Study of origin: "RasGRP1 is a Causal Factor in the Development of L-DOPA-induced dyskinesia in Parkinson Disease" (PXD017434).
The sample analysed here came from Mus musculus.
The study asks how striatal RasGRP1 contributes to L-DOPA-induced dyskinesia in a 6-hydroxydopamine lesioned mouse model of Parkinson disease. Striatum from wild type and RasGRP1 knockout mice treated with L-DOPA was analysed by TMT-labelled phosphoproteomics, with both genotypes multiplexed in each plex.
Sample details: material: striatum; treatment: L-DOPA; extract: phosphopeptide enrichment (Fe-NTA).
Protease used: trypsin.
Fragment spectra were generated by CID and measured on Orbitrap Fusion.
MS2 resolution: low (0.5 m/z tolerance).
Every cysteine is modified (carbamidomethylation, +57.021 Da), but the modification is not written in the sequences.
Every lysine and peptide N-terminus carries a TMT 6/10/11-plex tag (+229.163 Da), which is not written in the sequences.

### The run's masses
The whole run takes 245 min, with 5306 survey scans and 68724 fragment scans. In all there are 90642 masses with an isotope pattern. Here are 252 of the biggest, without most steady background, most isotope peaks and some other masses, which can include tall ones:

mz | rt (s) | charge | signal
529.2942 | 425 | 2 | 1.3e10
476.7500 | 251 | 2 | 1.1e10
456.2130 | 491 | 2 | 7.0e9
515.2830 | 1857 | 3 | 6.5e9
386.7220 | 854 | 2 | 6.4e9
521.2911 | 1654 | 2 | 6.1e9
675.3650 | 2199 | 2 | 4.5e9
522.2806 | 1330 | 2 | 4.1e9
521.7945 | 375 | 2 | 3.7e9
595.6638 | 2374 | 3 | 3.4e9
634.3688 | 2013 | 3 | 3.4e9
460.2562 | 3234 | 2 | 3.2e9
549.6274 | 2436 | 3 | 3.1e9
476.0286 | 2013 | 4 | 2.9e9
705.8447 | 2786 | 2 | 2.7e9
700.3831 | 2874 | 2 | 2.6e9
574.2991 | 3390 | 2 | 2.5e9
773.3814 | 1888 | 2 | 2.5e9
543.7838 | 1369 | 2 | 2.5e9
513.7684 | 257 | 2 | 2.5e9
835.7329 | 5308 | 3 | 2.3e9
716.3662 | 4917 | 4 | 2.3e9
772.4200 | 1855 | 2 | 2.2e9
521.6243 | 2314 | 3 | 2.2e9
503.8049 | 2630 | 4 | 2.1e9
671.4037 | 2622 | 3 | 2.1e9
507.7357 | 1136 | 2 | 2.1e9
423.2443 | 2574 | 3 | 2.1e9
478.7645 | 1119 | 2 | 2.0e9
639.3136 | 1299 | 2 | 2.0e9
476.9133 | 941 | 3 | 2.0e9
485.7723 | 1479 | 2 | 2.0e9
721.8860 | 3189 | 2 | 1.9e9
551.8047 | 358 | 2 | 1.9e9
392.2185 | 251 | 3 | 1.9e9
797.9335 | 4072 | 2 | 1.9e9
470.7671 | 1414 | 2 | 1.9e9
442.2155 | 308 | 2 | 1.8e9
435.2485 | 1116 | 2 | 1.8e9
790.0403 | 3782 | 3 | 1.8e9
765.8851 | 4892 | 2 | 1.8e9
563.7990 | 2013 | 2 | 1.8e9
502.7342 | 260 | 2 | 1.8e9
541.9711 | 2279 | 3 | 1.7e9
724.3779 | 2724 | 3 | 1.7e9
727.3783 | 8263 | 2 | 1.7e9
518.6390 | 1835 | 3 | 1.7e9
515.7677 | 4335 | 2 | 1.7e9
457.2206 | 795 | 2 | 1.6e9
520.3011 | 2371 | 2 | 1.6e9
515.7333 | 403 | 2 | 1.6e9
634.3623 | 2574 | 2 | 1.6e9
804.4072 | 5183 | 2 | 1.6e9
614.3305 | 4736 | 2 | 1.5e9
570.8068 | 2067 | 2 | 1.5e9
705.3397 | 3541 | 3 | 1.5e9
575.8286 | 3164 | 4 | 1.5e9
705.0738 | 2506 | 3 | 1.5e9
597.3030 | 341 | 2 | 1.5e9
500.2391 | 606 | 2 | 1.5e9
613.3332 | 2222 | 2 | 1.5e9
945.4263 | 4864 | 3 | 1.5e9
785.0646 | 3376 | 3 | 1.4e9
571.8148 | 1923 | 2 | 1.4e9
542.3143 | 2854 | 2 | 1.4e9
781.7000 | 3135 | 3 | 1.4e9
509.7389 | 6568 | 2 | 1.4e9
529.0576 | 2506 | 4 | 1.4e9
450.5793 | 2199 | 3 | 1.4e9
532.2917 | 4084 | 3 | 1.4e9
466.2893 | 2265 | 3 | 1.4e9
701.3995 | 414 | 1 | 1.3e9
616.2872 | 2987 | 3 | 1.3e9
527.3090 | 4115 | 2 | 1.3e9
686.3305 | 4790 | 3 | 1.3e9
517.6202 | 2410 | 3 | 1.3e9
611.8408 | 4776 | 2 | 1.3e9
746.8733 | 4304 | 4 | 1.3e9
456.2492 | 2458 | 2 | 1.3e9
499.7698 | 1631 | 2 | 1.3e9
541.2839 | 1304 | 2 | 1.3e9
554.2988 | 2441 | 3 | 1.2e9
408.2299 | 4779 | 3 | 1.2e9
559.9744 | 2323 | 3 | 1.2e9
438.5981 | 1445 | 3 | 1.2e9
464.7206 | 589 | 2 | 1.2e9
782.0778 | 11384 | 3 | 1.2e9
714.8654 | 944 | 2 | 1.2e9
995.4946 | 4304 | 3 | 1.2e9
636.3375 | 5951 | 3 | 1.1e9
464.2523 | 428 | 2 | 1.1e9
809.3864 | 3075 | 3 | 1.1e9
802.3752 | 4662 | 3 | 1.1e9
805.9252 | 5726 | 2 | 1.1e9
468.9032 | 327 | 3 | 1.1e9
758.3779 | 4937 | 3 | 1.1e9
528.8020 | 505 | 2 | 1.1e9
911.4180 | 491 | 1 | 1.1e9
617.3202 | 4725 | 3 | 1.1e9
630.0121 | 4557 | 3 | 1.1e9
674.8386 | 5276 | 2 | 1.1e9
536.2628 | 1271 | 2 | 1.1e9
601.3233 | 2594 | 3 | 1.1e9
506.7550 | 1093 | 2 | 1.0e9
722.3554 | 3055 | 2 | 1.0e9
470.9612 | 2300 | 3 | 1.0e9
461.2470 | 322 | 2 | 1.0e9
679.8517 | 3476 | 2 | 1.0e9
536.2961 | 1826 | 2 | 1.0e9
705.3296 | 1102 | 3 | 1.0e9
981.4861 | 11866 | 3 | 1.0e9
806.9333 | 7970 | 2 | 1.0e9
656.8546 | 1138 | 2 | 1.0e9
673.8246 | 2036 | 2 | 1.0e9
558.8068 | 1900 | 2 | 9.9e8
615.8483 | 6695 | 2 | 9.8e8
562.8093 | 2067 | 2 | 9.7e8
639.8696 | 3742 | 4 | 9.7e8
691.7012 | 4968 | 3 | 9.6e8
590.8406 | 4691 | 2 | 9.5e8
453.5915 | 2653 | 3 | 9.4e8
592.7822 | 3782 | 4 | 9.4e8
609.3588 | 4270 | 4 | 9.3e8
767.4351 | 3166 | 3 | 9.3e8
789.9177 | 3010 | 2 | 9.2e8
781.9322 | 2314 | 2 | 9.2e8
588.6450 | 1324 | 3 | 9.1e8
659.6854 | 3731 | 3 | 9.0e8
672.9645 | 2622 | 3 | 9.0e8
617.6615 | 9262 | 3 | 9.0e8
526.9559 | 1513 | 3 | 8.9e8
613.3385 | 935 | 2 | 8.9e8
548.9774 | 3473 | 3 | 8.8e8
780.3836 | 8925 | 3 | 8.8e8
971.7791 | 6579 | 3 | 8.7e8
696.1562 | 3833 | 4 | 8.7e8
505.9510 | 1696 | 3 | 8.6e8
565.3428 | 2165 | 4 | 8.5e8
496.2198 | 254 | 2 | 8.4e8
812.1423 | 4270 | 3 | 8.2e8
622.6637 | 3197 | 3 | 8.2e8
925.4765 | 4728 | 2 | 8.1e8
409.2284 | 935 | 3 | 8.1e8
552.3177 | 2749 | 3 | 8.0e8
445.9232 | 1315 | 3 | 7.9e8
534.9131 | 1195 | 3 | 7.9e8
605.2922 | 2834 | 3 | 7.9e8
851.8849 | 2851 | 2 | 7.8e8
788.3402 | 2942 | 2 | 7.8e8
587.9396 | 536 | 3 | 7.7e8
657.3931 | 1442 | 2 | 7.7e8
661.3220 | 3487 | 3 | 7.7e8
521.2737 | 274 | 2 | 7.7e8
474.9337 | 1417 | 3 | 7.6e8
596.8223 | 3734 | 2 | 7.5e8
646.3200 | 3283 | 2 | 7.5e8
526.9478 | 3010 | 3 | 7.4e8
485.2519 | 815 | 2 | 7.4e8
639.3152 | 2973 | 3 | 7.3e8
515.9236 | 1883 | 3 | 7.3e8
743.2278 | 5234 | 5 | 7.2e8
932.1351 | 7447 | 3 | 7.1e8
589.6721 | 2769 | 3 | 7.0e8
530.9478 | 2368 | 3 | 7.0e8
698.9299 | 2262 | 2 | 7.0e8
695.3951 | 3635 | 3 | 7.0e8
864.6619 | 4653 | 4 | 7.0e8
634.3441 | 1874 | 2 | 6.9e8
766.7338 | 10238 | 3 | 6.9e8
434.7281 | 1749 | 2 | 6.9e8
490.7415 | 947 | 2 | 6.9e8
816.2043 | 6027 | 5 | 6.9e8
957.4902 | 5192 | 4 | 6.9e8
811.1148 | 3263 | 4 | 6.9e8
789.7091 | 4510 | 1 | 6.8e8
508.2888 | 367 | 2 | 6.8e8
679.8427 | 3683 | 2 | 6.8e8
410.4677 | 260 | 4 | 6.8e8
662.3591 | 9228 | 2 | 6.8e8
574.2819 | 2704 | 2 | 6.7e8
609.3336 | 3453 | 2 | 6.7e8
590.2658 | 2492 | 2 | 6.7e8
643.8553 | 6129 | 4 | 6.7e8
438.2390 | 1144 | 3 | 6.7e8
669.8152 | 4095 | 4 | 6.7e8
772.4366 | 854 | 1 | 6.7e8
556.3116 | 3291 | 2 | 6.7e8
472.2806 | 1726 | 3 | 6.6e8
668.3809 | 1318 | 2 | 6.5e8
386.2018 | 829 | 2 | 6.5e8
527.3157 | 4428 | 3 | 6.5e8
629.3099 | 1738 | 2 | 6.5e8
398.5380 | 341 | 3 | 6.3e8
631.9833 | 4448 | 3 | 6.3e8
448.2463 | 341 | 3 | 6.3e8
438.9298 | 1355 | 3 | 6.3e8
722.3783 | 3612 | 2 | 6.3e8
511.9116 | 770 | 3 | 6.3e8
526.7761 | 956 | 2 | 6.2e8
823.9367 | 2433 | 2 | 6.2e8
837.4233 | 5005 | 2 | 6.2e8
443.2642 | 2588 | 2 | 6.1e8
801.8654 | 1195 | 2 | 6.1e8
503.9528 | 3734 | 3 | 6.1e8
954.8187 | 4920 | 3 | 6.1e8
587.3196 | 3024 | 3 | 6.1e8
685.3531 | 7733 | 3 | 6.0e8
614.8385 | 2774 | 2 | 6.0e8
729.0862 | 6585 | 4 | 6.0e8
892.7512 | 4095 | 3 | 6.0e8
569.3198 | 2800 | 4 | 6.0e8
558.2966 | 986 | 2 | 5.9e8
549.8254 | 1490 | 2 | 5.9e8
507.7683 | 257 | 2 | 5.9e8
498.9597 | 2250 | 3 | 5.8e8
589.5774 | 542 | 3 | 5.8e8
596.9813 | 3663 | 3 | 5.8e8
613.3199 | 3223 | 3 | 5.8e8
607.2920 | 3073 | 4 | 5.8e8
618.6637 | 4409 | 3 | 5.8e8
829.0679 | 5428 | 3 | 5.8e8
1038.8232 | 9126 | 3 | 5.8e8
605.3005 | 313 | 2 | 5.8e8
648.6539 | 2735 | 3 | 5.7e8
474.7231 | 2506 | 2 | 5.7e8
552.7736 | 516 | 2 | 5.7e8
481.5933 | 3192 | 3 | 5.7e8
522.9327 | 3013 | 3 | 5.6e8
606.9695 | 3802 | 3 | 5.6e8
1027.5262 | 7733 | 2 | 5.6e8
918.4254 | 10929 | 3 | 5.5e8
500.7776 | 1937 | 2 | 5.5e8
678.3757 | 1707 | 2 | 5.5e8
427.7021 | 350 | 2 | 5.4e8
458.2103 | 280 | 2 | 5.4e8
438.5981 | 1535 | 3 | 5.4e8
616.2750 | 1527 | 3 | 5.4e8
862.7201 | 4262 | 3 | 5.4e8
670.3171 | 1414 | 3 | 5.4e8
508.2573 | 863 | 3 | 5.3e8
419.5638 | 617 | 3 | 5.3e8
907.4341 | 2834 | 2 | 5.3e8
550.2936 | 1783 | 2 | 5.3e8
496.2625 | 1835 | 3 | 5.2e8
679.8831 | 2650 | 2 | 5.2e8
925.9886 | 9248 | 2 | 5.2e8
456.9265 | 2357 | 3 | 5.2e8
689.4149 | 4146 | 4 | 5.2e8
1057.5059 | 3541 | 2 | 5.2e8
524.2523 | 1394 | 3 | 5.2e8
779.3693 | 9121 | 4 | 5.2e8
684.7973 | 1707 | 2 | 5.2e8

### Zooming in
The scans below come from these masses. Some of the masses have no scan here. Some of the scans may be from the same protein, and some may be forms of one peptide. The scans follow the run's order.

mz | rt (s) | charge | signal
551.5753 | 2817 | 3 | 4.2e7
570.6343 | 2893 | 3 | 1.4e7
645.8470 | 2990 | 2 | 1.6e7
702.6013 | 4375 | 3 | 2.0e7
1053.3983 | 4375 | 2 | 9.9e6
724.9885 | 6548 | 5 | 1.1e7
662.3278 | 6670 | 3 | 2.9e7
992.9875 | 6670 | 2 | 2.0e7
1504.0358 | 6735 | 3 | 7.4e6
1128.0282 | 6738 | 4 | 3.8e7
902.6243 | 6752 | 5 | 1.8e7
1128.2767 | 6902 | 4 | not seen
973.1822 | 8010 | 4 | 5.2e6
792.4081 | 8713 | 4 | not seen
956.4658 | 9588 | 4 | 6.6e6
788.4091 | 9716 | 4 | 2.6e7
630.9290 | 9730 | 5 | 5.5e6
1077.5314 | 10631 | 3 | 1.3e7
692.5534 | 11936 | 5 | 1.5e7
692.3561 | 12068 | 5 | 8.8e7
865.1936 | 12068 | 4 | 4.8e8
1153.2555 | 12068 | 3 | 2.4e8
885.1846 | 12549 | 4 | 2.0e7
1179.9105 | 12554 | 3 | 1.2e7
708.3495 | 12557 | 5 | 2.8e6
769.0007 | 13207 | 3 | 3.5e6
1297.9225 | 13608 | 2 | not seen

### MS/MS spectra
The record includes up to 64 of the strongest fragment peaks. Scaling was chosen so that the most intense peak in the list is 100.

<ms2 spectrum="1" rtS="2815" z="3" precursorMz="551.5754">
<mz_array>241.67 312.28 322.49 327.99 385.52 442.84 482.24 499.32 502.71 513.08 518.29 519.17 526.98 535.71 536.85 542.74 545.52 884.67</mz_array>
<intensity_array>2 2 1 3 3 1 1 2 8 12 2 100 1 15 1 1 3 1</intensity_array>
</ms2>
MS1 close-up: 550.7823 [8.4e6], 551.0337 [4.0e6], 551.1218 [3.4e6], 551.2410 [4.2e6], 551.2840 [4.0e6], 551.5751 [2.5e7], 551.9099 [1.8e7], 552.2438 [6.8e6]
Labelled peaks:
p-H3PO4^3	519.17
y6^2	327.99
y4^2	241.67
Call: S[Phospho]DGSLDDGDGIHR (confidence 75%) or SDGS[Phospho]LDDGDGIHR (confidence 20%)
The peaks do not settle the modification site.

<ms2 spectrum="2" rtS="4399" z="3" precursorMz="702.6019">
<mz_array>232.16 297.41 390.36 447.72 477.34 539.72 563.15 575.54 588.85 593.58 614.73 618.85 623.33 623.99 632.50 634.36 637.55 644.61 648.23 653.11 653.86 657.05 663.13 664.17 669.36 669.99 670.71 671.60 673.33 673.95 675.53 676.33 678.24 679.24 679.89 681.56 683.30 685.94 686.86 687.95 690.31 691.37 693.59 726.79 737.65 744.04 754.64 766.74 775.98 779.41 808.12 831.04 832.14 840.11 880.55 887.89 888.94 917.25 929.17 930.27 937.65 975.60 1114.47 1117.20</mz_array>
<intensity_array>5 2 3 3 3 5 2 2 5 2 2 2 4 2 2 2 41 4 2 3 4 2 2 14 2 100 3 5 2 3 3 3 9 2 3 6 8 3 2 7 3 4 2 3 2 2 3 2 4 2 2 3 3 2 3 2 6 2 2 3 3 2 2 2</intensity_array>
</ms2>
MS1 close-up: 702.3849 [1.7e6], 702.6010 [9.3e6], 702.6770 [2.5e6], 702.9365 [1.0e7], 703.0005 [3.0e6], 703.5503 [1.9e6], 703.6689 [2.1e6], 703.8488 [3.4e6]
Labelled peaks:
p-H3PO4^3	669.99
y11^2	664.17
b10-H3PO4^2	687.95
b14-H3PO4^2	888.94
y2	232.16
b8-H3PO4^2	539.72
b9-H3PO4^2	623.33
b13^2	880.55
y12-H3PO4^2	679.89
y8	930.27
b3	593.58
y6	634.36
b5	779.41
Call: LIHGEDS[Phospho]DS[Phospho]EGDDDGR (confidence 99%)

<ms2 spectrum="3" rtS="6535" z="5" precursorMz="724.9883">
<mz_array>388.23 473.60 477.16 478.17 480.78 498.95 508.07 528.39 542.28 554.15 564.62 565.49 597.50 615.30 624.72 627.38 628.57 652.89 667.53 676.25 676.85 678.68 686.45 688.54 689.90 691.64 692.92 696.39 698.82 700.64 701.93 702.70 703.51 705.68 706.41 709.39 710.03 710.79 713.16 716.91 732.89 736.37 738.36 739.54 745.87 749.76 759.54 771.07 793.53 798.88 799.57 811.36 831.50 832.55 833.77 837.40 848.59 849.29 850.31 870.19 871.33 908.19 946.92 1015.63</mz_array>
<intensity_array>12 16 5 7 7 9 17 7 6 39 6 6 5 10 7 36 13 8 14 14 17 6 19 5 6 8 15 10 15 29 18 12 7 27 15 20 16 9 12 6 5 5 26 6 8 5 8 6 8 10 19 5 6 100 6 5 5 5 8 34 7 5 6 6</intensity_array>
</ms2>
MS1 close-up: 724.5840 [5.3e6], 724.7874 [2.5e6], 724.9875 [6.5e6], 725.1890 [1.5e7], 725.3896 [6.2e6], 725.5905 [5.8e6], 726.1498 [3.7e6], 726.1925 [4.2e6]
Labelled peaks:
y15^3	832.55
b5	627.38
y16^3	870.19
y13^3	738.36
y8^2	709.39
b5 isotope	628.57
b12-H2O^2	696.39
b14-H2O^2	793.53
b4	528.39
Call: AAVGVTGNDITT[Phospho]PPNKEPPPS[Phospho]PEKK (confidence 65%) or AAVGVTGNDIT[Phospho]TPPNKEPPPS[Phospho]PEKK (confidence 10%) or AAVGVT[Phospho]GNDITTPPNKEPPPS[Phospho]PEKK (confidence 10%)
The peaks do not settle the modification site.

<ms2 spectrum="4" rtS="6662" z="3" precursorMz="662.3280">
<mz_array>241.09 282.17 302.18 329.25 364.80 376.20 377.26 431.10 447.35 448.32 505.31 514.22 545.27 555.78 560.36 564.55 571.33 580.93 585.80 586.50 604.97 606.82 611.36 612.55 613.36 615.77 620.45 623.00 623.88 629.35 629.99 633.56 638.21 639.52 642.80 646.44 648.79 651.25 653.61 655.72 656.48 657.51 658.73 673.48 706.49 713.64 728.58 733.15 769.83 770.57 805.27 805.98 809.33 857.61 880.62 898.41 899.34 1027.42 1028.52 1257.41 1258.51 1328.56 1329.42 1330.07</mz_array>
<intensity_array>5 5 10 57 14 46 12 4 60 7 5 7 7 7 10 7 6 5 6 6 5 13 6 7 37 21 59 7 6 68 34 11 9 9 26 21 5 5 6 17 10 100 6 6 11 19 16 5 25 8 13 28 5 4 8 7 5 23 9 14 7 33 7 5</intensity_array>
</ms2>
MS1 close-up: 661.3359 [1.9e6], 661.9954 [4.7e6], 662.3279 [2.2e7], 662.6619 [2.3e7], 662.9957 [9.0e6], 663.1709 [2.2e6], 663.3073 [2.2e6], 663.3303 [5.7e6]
Labelled peaks:
y4	657.51
b9^2	629.35
y2	447.35
b9-H2O^2	620.45
y4^2	329.25
y1	376.20
p-H3PO4^3	629.99
b10	1328.56
b12^2	769.83
b7	1027.42
b10-H3PO4^2	615.77
b11^2	713.64
b10-H2O^2	655.72
y5	728.58
b9	1257.41
y5^2	364.80
b13^2	805.27
y1 isotope	377.26
y12-H3PO4^2	706.49
y3	560.36
b7 isotope	1028.52
y4-H2O	639.52
b8-H2O^2	555.78
b10 isotope	1329.42
b6	898.41
b3-H3PO4	545.27
b7^2	514.22
b9 isotope	1258.51
b5-H2O	809.33
b7-H2O^2	505.31
b6 isotope	899.34
y6	857.61
Call: DMS[Phospho]PSAETEAPLAK (confidence 90%) or DMSPS[Phospho]AETEAPLAK (confidence 5%)
The peaks do not settle the modification site.

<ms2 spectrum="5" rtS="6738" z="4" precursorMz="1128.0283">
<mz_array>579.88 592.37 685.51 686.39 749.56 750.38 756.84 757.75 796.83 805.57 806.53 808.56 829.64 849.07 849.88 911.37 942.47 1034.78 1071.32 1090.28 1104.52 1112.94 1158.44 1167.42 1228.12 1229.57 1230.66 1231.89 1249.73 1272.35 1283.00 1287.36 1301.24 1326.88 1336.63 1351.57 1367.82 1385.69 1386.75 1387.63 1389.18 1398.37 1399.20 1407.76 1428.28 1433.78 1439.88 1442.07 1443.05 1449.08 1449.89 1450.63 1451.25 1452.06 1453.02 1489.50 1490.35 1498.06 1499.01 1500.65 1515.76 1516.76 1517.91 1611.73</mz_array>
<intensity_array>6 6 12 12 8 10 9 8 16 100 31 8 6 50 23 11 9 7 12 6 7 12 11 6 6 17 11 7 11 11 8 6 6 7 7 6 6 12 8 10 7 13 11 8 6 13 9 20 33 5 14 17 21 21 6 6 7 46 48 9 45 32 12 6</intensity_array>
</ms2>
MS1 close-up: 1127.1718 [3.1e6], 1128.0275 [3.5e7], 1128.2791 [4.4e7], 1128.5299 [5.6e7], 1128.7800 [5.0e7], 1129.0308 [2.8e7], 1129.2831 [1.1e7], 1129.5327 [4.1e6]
Labelled peaks:
y12^2	805.57
y13^2	849.07
b26^2	1499.01
y25^2	1498.06
b12	1515.76
b12 isotope	1516.76
b25^2	1450.63
b9	1229.57
b24-H2O^2	1398.37
y17^2	1071.32
a4 or b11-H2O^2	685.51
b8	1158.44
b9 isotope	1230.66
b11	1387.63
y11^2 or y12-H3PO4^2	756.84
b6	942.47
y5	808.56
b26-H2O^2	1490.35
y3	592.37
Call: NIQQDNSEAGTQPQVQTDGQQTSQSPPS[Phospho]PELTSEESK (confidence 35%) or NIQQDNSEAGTQPQVQTDGQQTSQSPPSPELT[Phospho]SEESK (confidence 25%) or NIQQDNSEAGTQPQVQTDGQQTSQSPPSPELTS[Phospho]EESK (confidence 15%) or NIQQDNSEAGTQPQVQTDGQQTSQSPPSPELTSEES[Phospho]K (confidence 10%)
The peaks do not settle the modification site.

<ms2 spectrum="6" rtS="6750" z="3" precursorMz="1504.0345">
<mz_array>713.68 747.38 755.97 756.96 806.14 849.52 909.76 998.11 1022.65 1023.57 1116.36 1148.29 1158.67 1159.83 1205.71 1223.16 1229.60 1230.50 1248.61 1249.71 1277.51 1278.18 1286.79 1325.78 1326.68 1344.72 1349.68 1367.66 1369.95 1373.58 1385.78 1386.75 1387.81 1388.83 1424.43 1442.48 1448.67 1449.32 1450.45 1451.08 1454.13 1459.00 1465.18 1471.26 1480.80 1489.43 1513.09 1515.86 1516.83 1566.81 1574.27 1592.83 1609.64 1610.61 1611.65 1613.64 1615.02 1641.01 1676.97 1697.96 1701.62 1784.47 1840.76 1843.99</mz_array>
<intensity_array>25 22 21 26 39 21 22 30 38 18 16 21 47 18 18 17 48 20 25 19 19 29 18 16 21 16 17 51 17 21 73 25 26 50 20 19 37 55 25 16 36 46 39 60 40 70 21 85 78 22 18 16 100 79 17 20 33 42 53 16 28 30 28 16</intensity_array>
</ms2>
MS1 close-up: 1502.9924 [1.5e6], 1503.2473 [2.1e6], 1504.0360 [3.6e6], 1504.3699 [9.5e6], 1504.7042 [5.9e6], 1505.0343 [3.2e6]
Labelled peaks:
y12	1609.64
b12	1515.86
y12 isotope	1610.61
b12 isotope	1516.83
p-H3PO4^3	1471.26
y24^2	1449.32
b9	1229.60
b8	1158.67
y28^2	1641.01
y7	1022.65
y31^2	1784.47
b11	1387.81
y9	1248.61
b4	713.68
y6	909.76
b9 isotope	1230.50
y9 isotope	1249.71
b8 isotope	1159.83
b10	1286.79
y7 isotope	1023.57
b25^2	1451.08
y12-NH3	1592.83
Call: NIQQDNSEAGTQPQVQTDGQQTSQSPPS[Phospho]PELTSEESK with an M+1 precursor (confidence 55%) or NIQQDNSEAGTQ[Deamidated]PQVQTDGQQTSQSPPS[Phospho]PELTSEESK (confidence 5%) or NIQQDN[Deamidated]SEAGTQPQVQTDGQQTSQSPPS[Phospho]PELTSEESK (confidence 5%)
Either deamidation, or the instrument picked a heavier isotope.

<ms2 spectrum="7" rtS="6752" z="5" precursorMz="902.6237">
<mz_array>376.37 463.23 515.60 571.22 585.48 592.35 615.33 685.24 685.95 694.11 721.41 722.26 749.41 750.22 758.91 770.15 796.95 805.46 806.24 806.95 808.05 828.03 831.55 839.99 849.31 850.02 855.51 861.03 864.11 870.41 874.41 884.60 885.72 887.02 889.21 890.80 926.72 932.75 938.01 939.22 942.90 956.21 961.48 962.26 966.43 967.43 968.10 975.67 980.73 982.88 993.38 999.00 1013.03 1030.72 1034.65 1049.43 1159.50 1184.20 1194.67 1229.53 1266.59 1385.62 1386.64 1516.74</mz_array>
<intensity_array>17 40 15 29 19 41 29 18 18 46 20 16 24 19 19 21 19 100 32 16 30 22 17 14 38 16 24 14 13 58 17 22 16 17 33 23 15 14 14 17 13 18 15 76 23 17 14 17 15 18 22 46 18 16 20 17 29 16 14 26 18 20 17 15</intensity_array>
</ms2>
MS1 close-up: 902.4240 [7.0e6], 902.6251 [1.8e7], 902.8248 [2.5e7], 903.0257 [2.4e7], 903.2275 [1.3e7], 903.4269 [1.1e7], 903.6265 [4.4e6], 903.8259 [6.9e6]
Labelled peaks:
y12^2	805.46
y3	592.35
y2	463.23
y13^2	849.31
b9	1229.53
y23^2	1385.62
y4	721.41
b3	585.48
y1	376.37
y14-H3PO4^2	864.11
Call: NIQQDNSEAGTQPQVQTDGQQTSQSPPS[Phospho]PELTSEESK (confidence 50%) or NIQQDNSEAGTQPQVQTDGQQTSQSPPSPELTS[Phospho]EESK (confidence 15%) or NIQQDNSEAGTQPQVQTDGQQTSQSPPSPELT[Phospho]SEESK (confidence 15%)
The peaks do not settle the modification site.

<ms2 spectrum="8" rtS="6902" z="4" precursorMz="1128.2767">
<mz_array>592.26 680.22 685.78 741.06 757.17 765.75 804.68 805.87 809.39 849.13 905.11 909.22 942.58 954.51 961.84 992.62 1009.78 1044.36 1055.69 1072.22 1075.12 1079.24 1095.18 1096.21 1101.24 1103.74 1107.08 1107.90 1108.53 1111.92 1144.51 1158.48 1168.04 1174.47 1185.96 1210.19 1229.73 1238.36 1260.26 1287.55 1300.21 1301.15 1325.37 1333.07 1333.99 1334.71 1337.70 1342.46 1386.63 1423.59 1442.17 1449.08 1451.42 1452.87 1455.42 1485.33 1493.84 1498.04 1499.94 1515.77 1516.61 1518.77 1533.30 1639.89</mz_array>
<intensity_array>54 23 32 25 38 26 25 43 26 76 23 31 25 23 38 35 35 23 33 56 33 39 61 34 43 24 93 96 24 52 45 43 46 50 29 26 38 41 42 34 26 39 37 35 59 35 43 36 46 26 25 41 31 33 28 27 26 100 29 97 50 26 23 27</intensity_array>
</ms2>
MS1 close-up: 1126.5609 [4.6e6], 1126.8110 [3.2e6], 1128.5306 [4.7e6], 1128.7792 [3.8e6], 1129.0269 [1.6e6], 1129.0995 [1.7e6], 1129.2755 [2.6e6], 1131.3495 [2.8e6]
Labelled peaks:
y25^2	1498.04
b12	1515.77
y3	592.26
b12 isotope	1516.61
b8	1158.48
y24^2	1449.08
b9	1229.73
y6	909.22
b6	942.58
p-H3PO4^4	1103.74
Call: NIQQDNSEAGTQPQVQTDGQQTSQSPPS[Phospho]PELTSEESK with an M+1 precursor (confidence 20%) or NIQQDNSEAGTQPQVQTDGQQTSQS[Phospho]PPSPELTSEESK with an M+1 precursor (confidence 10%)
The peaks do not settle the modification site.

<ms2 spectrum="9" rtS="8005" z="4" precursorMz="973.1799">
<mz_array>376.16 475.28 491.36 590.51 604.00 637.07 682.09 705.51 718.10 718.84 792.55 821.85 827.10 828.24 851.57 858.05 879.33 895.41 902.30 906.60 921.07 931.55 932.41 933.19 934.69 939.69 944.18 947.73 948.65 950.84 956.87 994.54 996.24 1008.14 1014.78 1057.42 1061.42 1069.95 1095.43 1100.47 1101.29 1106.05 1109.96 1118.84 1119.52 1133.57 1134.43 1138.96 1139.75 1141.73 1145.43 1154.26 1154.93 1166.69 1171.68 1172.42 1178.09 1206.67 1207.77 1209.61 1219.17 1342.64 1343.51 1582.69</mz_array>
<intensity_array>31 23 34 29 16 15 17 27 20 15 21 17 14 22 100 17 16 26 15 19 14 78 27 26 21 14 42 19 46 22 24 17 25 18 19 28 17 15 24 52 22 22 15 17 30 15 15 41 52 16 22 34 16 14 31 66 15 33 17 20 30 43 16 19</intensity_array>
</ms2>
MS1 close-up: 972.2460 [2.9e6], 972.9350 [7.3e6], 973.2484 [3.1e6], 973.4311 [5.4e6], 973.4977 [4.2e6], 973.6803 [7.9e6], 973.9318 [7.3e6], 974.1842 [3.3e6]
Labelled peaks:
y13^2	851.57
y14^2	931.55
p-H3PO4^4	948.65
b21^2	1342.64
y2	491.36
y18^2	1154.26
y9	1206.67
y1	376.16
y19^2	1219.17
y3	590.51
y4	705.51
y15^2	996.24
y27^3 or b17^2	1095.43
b15^2	950.84
y5	792.55
b12	1582.69
y16^2	1061.42
y10^2	682.09
b6	994.54
y9 isotope	1207.77
y9^2	604.00
y6	879.33
b8	1166.69
Call: VPT[Phospho]EEEDGSSLEADMECPNQRPTESSDVDK (confidence 65%) or VPTEEEDGS[Phospho]SLEADMECPNQRPTESSDVDK (confidence 20%) or VPTEEEDGSS[Phospho]LEADMECPNQRPTESSDVDK (confidence 15%)
The peaks do not settle the modification site.

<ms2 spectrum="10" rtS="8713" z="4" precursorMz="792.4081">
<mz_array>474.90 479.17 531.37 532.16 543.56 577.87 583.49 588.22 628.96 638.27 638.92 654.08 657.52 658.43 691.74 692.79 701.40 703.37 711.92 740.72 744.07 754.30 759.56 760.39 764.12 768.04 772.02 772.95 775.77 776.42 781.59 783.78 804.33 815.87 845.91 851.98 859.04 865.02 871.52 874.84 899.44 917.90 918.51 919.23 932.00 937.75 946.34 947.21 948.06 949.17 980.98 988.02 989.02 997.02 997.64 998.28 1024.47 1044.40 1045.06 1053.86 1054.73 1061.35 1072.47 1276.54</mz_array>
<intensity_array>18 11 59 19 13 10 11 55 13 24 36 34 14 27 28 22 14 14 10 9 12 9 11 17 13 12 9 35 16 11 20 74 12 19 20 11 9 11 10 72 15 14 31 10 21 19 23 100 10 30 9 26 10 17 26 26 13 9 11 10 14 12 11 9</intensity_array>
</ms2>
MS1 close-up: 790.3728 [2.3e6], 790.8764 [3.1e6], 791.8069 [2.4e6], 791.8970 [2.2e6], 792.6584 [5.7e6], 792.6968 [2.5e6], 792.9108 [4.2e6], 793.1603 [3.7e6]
Labelled peaks:
y13^2	874.84
b7^2	531.37
y16^2	997.02
y14^2	917.90
p-H3PO4^4	768.04
y17^2	1053.86
Call: NM[Oxidation]TVEQLLTGSPTS[Phospho]PTVEPEKPTR (confidence 45%) or NM[Oxidation]TVEQLLTGS[Phospho]PTSPTVEPEKPTR (confidence 25%) or NM[Oxidation]TVEQLLTGSPTSPT[Phospho]VEPEKPTR (confidence 10%) or NM[Oxidation]TVEQLLTGSPTSPTVEPEKPT[Phospho]R (confidence 5%)
The peaks do not settle the modification site.

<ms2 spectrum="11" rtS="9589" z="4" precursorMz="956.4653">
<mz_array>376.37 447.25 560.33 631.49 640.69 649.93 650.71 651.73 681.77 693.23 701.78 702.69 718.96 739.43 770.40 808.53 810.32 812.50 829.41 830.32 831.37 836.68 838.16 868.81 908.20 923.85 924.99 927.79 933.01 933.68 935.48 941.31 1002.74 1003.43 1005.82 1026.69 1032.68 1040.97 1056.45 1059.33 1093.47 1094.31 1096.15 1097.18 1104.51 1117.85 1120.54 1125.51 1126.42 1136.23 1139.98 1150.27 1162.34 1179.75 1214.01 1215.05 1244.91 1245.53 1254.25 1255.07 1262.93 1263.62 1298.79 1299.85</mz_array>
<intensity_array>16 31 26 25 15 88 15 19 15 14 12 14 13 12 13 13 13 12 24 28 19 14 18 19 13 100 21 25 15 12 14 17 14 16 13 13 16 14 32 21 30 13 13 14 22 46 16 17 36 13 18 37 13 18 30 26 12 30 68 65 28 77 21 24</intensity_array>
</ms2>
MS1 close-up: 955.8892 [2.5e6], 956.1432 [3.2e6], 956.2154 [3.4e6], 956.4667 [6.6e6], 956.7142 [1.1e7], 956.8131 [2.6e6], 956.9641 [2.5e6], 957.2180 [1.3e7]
Labelled peaks:
y11^2	649.93
b21-H2O^2	1254.25
y2	447.25
b21-H3PO4^2	1214.01
b22-H3PO4^2 or b21^2	1262.93
y3	560.33
y4	631.49
b18^2	1104.51
y11	1298.79
y1	376.37
b19^2	1162.34
y14^2	808.53
Call: ALETMAEQTTDVVHS[Phospho]PSTDTTPGPDTEAALAK (confidence 30%) or ALET[Phospho]MAEQTTDVVHSPSTDTTPGPDTEAALAK (confidence 25%) or ALETMAEQT[Phospho]TDVVHSPSTDTTPGPDTEAALAK (confidence 15%) or ALETMAEQTT[Phospho]DVVHSPSTDTTPGPDTEAALAK (confidence 10%)
The peaks do not settle the modification site.

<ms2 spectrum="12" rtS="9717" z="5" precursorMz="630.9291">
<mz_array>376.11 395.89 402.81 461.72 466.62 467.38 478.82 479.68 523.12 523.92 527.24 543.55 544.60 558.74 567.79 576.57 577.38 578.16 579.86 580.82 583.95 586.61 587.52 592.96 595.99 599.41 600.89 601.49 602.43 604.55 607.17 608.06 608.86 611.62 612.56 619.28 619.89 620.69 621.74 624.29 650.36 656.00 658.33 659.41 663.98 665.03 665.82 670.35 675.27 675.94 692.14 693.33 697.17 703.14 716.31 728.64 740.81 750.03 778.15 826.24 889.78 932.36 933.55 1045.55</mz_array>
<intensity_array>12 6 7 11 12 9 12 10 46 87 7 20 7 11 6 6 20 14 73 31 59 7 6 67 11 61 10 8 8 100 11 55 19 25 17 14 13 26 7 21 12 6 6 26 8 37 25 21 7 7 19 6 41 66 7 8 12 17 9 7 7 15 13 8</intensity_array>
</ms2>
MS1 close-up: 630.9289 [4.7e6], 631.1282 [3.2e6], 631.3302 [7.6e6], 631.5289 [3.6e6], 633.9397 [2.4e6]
Labelled peaks:
y14-H3PO4^3 or b8^2	579.86
y8^2	592.96
y17^3	703.14
y16^3	665.03
p-H3PO4^5	611.62
y7^2	543.55
y10^2	692.14
b6	932.36
y6^2	478.82
b7	1045.55
b4	675.27
b4-NH3	658.33
Call: NMTVEQLLTGS[Phospho]PTSPTVEPEKPTR (confidence 45%) or NMTVEQLLT[Phospho]GSPTSPTVEPEKPTR (confidence 20%) or NMTVEQLLTGSPTS[Phospho]PTVEPEKPTR (confidence 20%)
The peaks do not settle the modification site.

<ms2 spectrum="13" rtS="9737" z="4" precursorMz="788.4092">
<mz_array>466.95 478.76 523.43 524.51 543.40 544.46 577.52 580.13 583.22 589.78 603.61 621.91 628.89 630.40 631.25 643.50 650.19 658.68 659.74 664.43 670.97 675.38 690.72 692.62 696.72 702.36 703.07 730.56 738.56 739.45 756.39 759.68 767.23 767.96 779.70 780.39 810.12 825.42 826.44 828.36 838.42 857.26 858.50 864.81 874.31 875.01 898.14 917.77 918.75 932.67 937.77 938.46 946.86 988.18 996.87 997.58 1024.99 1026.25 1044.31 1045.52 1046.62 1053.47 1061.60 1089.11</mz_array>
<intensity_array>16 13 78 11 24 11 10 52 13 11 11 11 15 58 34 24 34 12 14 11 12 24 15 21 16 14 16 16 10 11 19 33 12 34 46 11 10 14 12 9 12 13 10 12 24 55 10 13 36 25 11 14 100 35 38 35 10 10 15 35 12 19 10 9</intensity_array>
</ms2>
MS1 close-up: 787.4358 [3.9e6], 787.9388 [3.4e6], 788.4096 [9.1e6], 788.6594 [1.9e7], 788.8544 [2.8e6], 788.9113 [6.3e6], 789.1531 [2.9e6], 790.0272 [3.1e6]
Labelled peaks:
y15^2	946.86
y16^2	996.87
b7	1045.52
b4	675.38
y4	730.56
b7 isotope	1046.62
Call: NMTVEQLLTGSPTS[Phospho]PTVEPEKPTR (confidence 70%) or NMTVEQLLTGSPTSPT[Phospho]VEPEKPTR (confidence 10%) or NMTVEQLLTGSPT[Phospho]SPTVEPEKPTR (confidence 5%)
The peaks do not settle the modification site.

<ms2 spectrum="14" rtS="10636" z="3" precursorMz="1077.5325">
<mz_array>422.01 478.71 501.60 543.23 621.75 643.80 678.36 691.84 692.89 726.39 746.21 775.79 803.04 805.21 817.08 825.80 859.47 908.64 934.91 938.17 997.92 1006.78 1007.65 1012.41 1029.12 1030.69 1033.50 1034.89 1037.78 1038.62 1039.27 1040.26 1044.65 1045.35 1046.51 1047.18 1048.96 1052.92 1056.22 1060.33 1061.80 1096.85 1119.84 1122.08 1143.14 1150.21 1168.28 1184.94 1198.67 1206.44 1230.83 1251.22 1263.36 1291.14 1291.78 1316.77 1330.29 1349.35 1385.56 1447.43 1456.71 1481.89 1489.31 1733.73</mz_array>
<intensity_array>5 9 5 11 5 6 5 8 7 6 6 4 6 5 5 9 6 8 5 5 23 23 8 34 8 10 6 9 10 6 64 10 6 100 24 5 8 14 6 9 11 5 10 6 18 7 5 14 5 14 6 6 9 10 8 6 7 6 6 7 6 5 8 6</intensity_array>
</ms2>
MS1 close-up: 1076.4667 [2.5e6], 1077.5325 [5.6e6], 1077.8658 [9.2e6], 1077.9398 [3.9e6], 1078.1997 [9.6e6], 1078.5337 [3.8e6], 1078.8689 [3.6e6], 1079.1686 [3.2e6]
Labelled peaks:
p-H3PO4^3	1045.35
y8	1184.94
y7^2	543.23
y12^2 or y13-H3PO4^2	825.80
y6^2	478.71
y18^2	1150.21
y17-H3PO4^2	1044.65
y11-H3PO4^2	726.39
b10	1316.77
b20^2	1251.22
y5	859.47
Call: NMTVEQLLTGS[Phospho]PTS[Phospho]PTVEPEKPTR (confidence 60%) or NMTVEQLLTGSPT[Phospho]S[Phospho]PTVEPEKPTR (confidence 10%) or NMTVEQLLT[Phospho]GSPTS[Phospho]PTVEPEKPTR (confidence 5%)
The peaks do not settle the modification site.

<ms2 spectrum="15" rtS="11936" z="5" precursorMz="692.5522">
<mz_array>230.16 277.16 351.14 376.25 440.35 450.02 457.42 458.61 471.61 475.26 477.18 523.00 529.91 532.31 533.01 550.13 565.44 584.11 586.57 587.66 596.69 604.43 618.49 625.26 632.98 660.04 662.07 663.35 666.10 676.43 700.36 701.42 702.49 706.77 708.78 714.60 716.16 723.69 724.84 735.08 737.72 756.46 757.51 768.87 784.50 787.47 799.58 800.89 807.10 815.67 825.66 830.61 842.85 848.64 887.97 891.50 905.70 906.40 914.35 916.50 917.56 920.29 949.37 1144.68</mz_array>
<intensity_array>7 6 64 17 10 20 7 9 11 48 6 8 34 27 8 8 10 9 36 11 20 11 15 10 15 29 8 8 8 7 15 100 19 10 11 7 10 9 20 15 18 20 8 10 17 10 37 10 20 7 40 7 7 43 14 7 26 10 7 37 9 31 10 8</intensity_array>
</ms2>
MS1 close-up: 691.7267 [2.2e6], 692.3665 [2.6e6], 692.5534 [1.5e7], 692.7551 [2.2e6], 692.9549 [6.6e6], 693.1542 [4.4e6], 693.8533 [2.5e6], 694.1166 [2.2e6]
Labelled peaks:
y4	701.42
y4^2 or b4^2	351.14
y2	475.26
y17^3	848.64
b6	916.50
y16^3	799.58
y6^2	586.57
y5^2	529.91
b12-H2O^2	807.10
y4 isotope	702.49
y14^3	737.72
y1	376.25
b4	700.36
y3	604.43
b2-NH3	440.35
b5	787.47
b6 isotope	917.56
b17^2	1144.68
y18^3	891.50
Call: NIDQSEFEGFSFVN[Deamidated]S[Phospho]EFLKPEVK (confidence 70%) or NIDQSEFEGFS[Phospho]FVNSEFLKPEVK with an M+1 precursor (confidence 10%) or NIDQSEFEGFSFVNS[Phospho]EFLKPEVK with an M+1 precursor (confidence 10%)

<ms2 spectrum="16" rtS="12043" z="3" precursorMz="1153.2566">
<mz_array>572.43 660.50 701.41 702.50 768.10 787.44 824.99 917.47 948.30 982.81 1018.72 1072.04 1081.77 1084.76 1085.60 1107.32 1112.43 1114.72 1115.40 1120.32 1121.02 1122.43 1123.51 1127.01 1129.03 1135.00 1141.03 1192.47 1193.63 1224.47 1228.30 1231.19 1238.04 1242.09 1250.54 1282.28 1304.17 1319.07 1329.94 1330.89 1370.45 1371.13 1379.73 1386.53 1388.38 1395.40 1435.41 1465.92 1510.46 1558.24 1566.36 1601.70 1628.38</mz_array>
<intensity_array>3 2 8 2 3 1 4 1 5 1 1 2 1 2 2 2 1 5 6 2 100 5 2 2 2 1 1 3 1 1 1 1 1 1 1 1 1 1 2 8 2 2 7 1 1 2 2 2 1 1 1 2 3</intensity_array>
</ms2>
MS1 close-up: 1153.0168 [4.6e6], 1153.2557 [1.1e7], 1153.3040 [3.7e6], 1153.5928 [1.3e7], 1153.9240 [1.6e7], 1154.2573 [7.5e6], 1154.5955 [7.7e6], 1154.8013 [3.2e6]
Labelled peaks:
p-H3PO4^3	1121.02
y19-H3PO4^2	1330.89
y4	701.41
y12^2	948.30
y10^2	824.99
b8	1192.47
b3	572.43
y9^2	768.10
y4 isotope	702.50
b8 isotope	1193.63
Call: NIDQSEFEGFS[Phospho]FVNSEFLKPEVK (confidence 95%)

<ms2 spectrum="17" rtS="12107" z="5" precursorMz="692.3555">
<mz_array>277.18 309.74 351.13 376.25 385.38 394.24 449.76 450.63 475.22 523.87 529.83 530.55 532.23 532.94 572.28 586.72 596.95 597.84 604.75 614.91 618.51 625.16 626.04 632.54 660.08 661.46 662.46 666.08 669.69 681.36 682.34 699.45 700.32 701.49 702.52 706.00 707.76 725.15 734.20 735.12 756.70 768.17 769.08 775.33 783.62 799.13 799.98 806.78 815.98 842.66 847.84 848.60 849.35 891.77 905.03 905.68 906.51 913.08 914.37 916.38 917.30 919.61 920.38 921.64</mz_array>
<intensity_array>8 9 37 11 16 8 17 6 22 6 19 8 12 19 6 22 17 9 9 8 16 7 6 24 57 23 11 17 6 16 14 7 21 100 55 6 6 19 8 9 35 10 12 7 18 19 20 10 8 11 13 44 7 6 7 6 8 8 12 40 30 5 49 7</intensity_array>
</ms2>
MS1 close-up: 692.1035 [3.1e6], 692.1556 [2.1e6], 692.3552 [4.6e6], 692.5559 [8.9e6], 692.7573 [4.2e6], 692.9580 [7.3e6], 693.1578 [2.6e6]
Labelled peaks:
y4	701.49
y7^2	660.08
y4 isotope	702.52
y19^3	920.38
b6	916.38
b6 isotope	917.30
y12^3	632.54
y2	475.22
b4	700.32
y5^2	529.83
y1	376.25
b12-H3PO4^2	806.78
b3	572.28
Call: NIDQSEFEGFS[Phospho]FVNSEFLKPEVK (confidence 55%) or NIDQSEFEGFSFVNS[Phospho]EFLKPEVK (confidence 40%)
The peaks do not settle the modification site.

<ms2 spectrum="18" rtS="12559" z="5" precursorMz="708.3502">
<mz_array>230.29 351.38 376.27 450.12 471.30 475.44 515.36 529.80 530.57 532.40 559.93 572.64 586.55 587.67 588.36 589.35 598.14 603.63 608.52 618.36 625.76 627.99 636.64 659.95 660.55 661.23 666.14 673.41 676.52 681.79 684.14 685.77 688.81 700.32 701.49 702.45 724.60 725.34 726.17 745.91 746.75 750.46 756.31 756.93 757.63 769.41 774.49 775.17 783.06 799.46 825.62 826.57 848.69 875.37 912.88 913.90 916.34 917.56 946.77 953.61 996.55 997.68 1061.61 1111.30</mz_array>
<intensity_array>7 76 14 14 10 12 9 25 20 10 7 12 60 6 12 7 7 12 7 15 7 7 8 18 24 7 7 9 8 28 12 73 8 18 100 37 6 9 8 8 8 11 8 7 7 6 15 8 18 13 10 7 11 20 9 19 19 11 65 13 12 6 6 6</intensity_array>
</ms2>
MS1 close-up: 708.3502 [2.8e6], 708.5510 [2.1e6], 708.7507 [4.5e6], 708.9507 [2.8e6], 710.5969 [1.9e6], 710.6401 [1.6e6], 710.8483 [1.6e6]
Labelled peaks:
y4	701.49
y4^2	351.38
y19^3	946.77
y6^2	586.55
y4 isotope	702.45
b4	700.32
y7^2	659.95
y1	376.27
y16^3	799.46
b14-H3PO4^2	953.61
b6	996.55
y2	475.44
p-H3PO4^5	688.81
y15^3	756.31
y8^2	724.60
b16-H3PO4^2	1061.61
b6 isotope	997.68
b5-H3PO4	769.41
Call: NIDQS[Phospho]EFEGFS[Phospho]FVNSEFLKPEVK (confidence 40%) or NIDQSEFEGFS[Phospho]FVNS[Phospho]EFLKPEVK (confidence 35%) or NIDQS[Phospho]EFEGFSFVNS[Phospho]EFLKPEVK (confidence 20%)
The peaks do not settle the modification site.

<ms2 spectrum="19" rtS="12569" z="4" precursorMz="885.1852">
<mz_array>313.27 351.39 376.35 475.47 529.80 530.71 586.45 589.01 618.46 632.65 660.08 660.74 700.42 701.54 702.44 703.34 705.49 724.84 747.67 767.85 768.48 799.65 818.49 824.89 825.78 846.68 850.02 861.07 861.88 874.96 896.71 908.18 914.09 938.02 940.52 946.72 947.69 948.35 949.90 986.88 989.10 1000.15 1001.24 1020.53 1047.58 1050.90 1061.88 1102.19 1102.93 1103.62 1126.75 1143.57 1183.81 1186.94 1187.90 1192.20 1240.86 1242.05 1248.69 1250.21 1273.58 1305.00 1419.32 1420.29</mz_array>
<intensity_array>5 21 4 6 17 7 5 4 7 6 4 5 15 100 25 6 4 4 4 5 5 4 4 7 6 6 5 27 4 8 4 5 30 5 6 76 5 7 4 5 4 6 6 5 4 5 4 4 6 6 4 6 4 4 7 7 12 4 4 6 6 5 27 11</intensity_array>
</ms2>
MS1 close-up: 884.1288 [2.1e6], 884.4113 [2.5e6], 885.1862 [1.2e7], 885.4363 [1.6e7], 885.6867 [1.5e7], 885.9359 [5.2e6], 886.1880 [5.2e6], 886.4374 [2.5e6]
Labelled peaks:
y4	701.54
y19^3 or b19^3	946.72
y19-H3PO4^3 or b19-H3PO4^3	914.09
p-H3PO4^4	861.07
b19^2	1419.32
y4 isotope	702.44
y4^2	351.39
y5^2	529.80
b4	700.42
b18^2	1240.86
y12^2	948.35
b7	1143.57
y2	475.47
y1	376.35
Call: NIDQS[Phospho]EFEGFS[Phospho]FVNSEFLKPEVK (confidence 95%)

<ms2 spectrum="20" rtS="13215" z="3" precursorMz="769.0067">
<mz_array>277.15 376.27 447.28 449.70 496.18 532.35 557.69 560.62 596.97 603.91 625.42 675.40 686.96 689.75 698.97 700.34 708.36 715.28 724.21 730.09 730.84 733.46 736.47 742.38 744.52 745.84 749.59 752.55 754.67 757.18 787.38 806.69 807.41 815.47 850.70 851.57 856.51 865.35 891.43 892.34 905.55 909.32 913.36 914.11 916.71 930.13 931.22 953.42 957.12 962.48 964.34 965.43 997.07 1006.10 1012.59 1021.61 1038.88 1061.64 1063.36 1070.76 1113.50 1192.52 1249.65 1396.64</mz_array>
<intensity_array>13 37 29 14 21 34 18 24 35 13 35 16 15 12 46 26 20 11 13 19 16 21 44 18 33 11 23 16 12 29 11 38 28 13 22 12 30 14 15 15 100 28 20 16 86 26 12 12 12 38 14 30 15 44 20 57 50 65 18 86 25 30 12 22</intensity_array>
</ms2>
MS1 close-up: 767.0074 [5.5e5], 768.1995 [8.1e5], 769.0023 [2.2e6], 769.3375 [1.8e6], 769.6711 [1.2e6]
Labelled peaks:
b13^2	905.55
b16^2	1070.76
b16-H2O^2	1061.64
b16-H3PO4^2	1021.61
b10^2	698.97
b15^2	1006.10
p-H3PO4^3	736.47
b14^2	962.48
b9^2	625.42
b8^2	596.97
b7^2	532.35
b8	1192.52
y7	909.32
b4	700.34
y9	1113.50
b10	1396.64
y4	496.18
b11-H3PO4^2	733.46
b14-H3PO4^2	913.36
b7	1063.36
y6	742.38
y7-NH3	892.34
b15-H2O^2	997.07
y2-H2O	277.15
b9	1249.65
b15-H3PO4^2	957.12
b14-H2O^2	953.42
b5	787.38
Call: NIDQSEFEGFS[Phospho]FVNSEF (confidence 90%)

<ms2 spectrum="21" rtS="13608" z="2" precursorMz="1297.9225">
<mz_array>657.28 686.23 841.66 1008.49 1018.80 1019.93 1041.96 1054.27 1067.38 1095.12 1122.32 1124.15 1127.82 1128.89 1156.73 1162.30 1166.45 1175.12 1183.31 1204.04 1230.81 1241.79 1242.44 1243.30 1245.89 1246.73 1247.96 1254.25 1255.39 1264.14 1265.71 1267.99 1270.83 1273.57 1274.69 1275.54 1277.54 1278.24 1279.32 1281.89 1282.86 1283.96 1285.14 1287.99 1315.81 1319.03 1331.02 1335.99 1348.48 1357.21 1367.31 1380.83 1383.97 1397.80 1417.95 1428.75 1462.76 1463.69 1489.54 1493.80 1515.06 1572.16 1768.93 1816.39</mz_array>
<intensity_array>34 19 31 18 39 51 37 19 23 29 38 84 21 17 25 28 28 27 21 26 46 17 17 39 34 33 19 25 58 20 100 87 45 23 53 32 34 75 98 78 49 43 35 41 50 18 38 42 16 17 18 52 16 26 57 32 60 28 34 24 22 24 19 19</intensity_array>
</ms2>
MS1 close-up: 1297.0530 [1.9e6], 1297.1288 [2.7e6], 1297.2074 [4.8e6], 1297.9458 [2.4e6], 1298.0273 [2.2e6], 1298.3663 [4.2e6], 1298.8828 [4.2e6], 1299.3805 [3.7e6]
Labelled peaks: none
Call: unknown

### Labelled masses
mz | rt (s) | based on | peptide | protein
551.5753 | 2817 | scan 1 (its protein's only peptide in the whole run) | S[Phospho]DGSLDDGDGIHR (site uncertain) | Serinc1 (rests on one peptide)
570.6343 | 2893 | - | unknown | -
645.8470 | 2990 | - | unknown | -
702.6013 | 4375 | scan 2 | LIHGEDS[Phospho]DS[Phospho]EGDDDGR | Ube2o
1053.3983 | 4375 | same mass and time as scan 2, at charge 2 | LIHGEDS[Phospho]DS[Phospho]EGDDDGR | Ube2o
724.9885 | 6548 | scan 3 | AAVGVTGNDITT[Phospho]PPNKEPPPS[Phospho]PEKK (site uncertain) | Map4
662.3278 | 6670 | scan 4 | DMS[Phospho]PSAETEAPLAK (site uncertain) | Map4
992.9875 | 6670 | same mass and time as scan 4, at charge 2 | DMS[Phospho]PSAETEAPLAK (site uncertain) | Map4
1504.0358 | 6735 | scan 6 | NIQQDNSEAGTQPQVQTDGQQTSQSPPS[Phospho]PELTSEESK with an M+1 precursor (uncertain) | Hsph1, if the peptide is right
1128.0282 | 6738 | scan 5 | NIQQDNSEAGTQPQVQTDGQQTSQSPPS[Phospho]PELTSEESK (site uncertain) | Hsph1
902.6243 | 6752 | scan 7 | NIQQDNSEAGTQPQVQTDGQQTSQSPPS[Phospho]PELTSEESK (site uncertain) | Hsph1
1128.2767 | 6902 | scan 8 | NIQQDNSEAGTQPQVQTDGQQTSQSPPS[Phospho]PELTSEESK with an M+1 precursor (only a guess) | Hsph1, if the peptide is right
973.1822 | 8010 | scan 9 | VPT[Phospho]EEEDGSSLEADMECPNQRPTESSDVDK (site uncertain) | Hsph1
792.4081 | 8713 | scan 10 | NM[Oxidation]TVEQLLTGSPTS[Phospho]PTVEPEKPTR (site uncertain) | Ube2o
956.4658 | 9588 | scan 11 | ALETMAEQTTDVVHS[Phospho]PSTDTTPGPDTEAALAK (only a guess) | Map4, if the peptide is right
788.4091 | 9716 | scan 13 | NMTVEQLLTGSPTS[Phospho]PTVEPEKPTR (site uncertain) | Ube2o
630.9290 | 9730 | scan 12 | NMTVEQLLTGS[Phospho]PTSPTVEPEKPTR (site uncertain) | Ube2o
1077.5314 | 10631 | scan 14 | NMTVEQLLTGS[Phospho]PTS[Phospho]PTVEPEKPTR (uncertain) | Ube2o, if the peptide is right
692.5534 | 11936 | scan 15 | NIDQSEFEGFSFVN[Deamidated]S[Phospho]EFLKPEVK (modification uncertain) | Prkcb
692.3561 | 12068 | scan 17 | NIDQSEFEGFS[Phospho]FVNSEFLKPEVK (site uncertain) | Prkcb
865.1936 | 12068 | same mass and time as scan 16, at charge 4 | NIDQSEFEGFS[Phospho]FVNSEFLKPEVK | Prkcb
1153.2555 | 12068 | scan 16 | NIDQSEFEGFS[Phospho]FVNSEFLKPEVK | Prkcb
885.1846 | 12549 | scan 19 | NIDQS[Phospho]EFEGFS[Phospho]FVNSEFLKPEVK | Prkcb
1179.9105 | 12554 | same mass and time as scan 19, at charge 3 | NIDQS[Phospho]EFEGFS[Phospho]FVNSEFLKPEVK | Prkcb
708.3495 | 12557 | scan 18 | NIDQS[Phospho]EFEGFS[Phospho]FVNSEFLKPEVK (site uncertain) | Prkcb
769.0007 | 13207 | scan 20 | NIDQSEFEGFS[Phospho]FVNSEF | Prkcb
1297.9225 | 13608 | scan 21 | unknown | -

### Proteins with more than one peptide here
- Scans 2, 10, 12 and 13: 2 peptides of (E3-independent) E2 ubiquitin-conjugating enzyme UBE2O (Ube2o, Q6ZPJ3). These scans cover residues 76-91 and 823-846 of its 1288 residues. Scan 14 may belong here too.
- Scans 3 and 4: 2 peptides of Microtubule-associated protein 4 (Map4, P27546). These scans cover residues 515-528 and 647-671 of its 1125 residues. Scan 11 may belong here too.
- Scans 5, 7 and 9: 2 peptides of Heat shock protein 105 kDa (Hsph1, Q61699). These scans cover residues 501-567 of its 858 residues. Scans 6 and 8 may belong here too.
- Scans 15, 16, 17, 18, 19 and 20: 2 peptides of Isoform Beta-II of Protein kinase C beta type (Prkcb, P68404-2). These scans cover residues 650-672 of its 673 residues.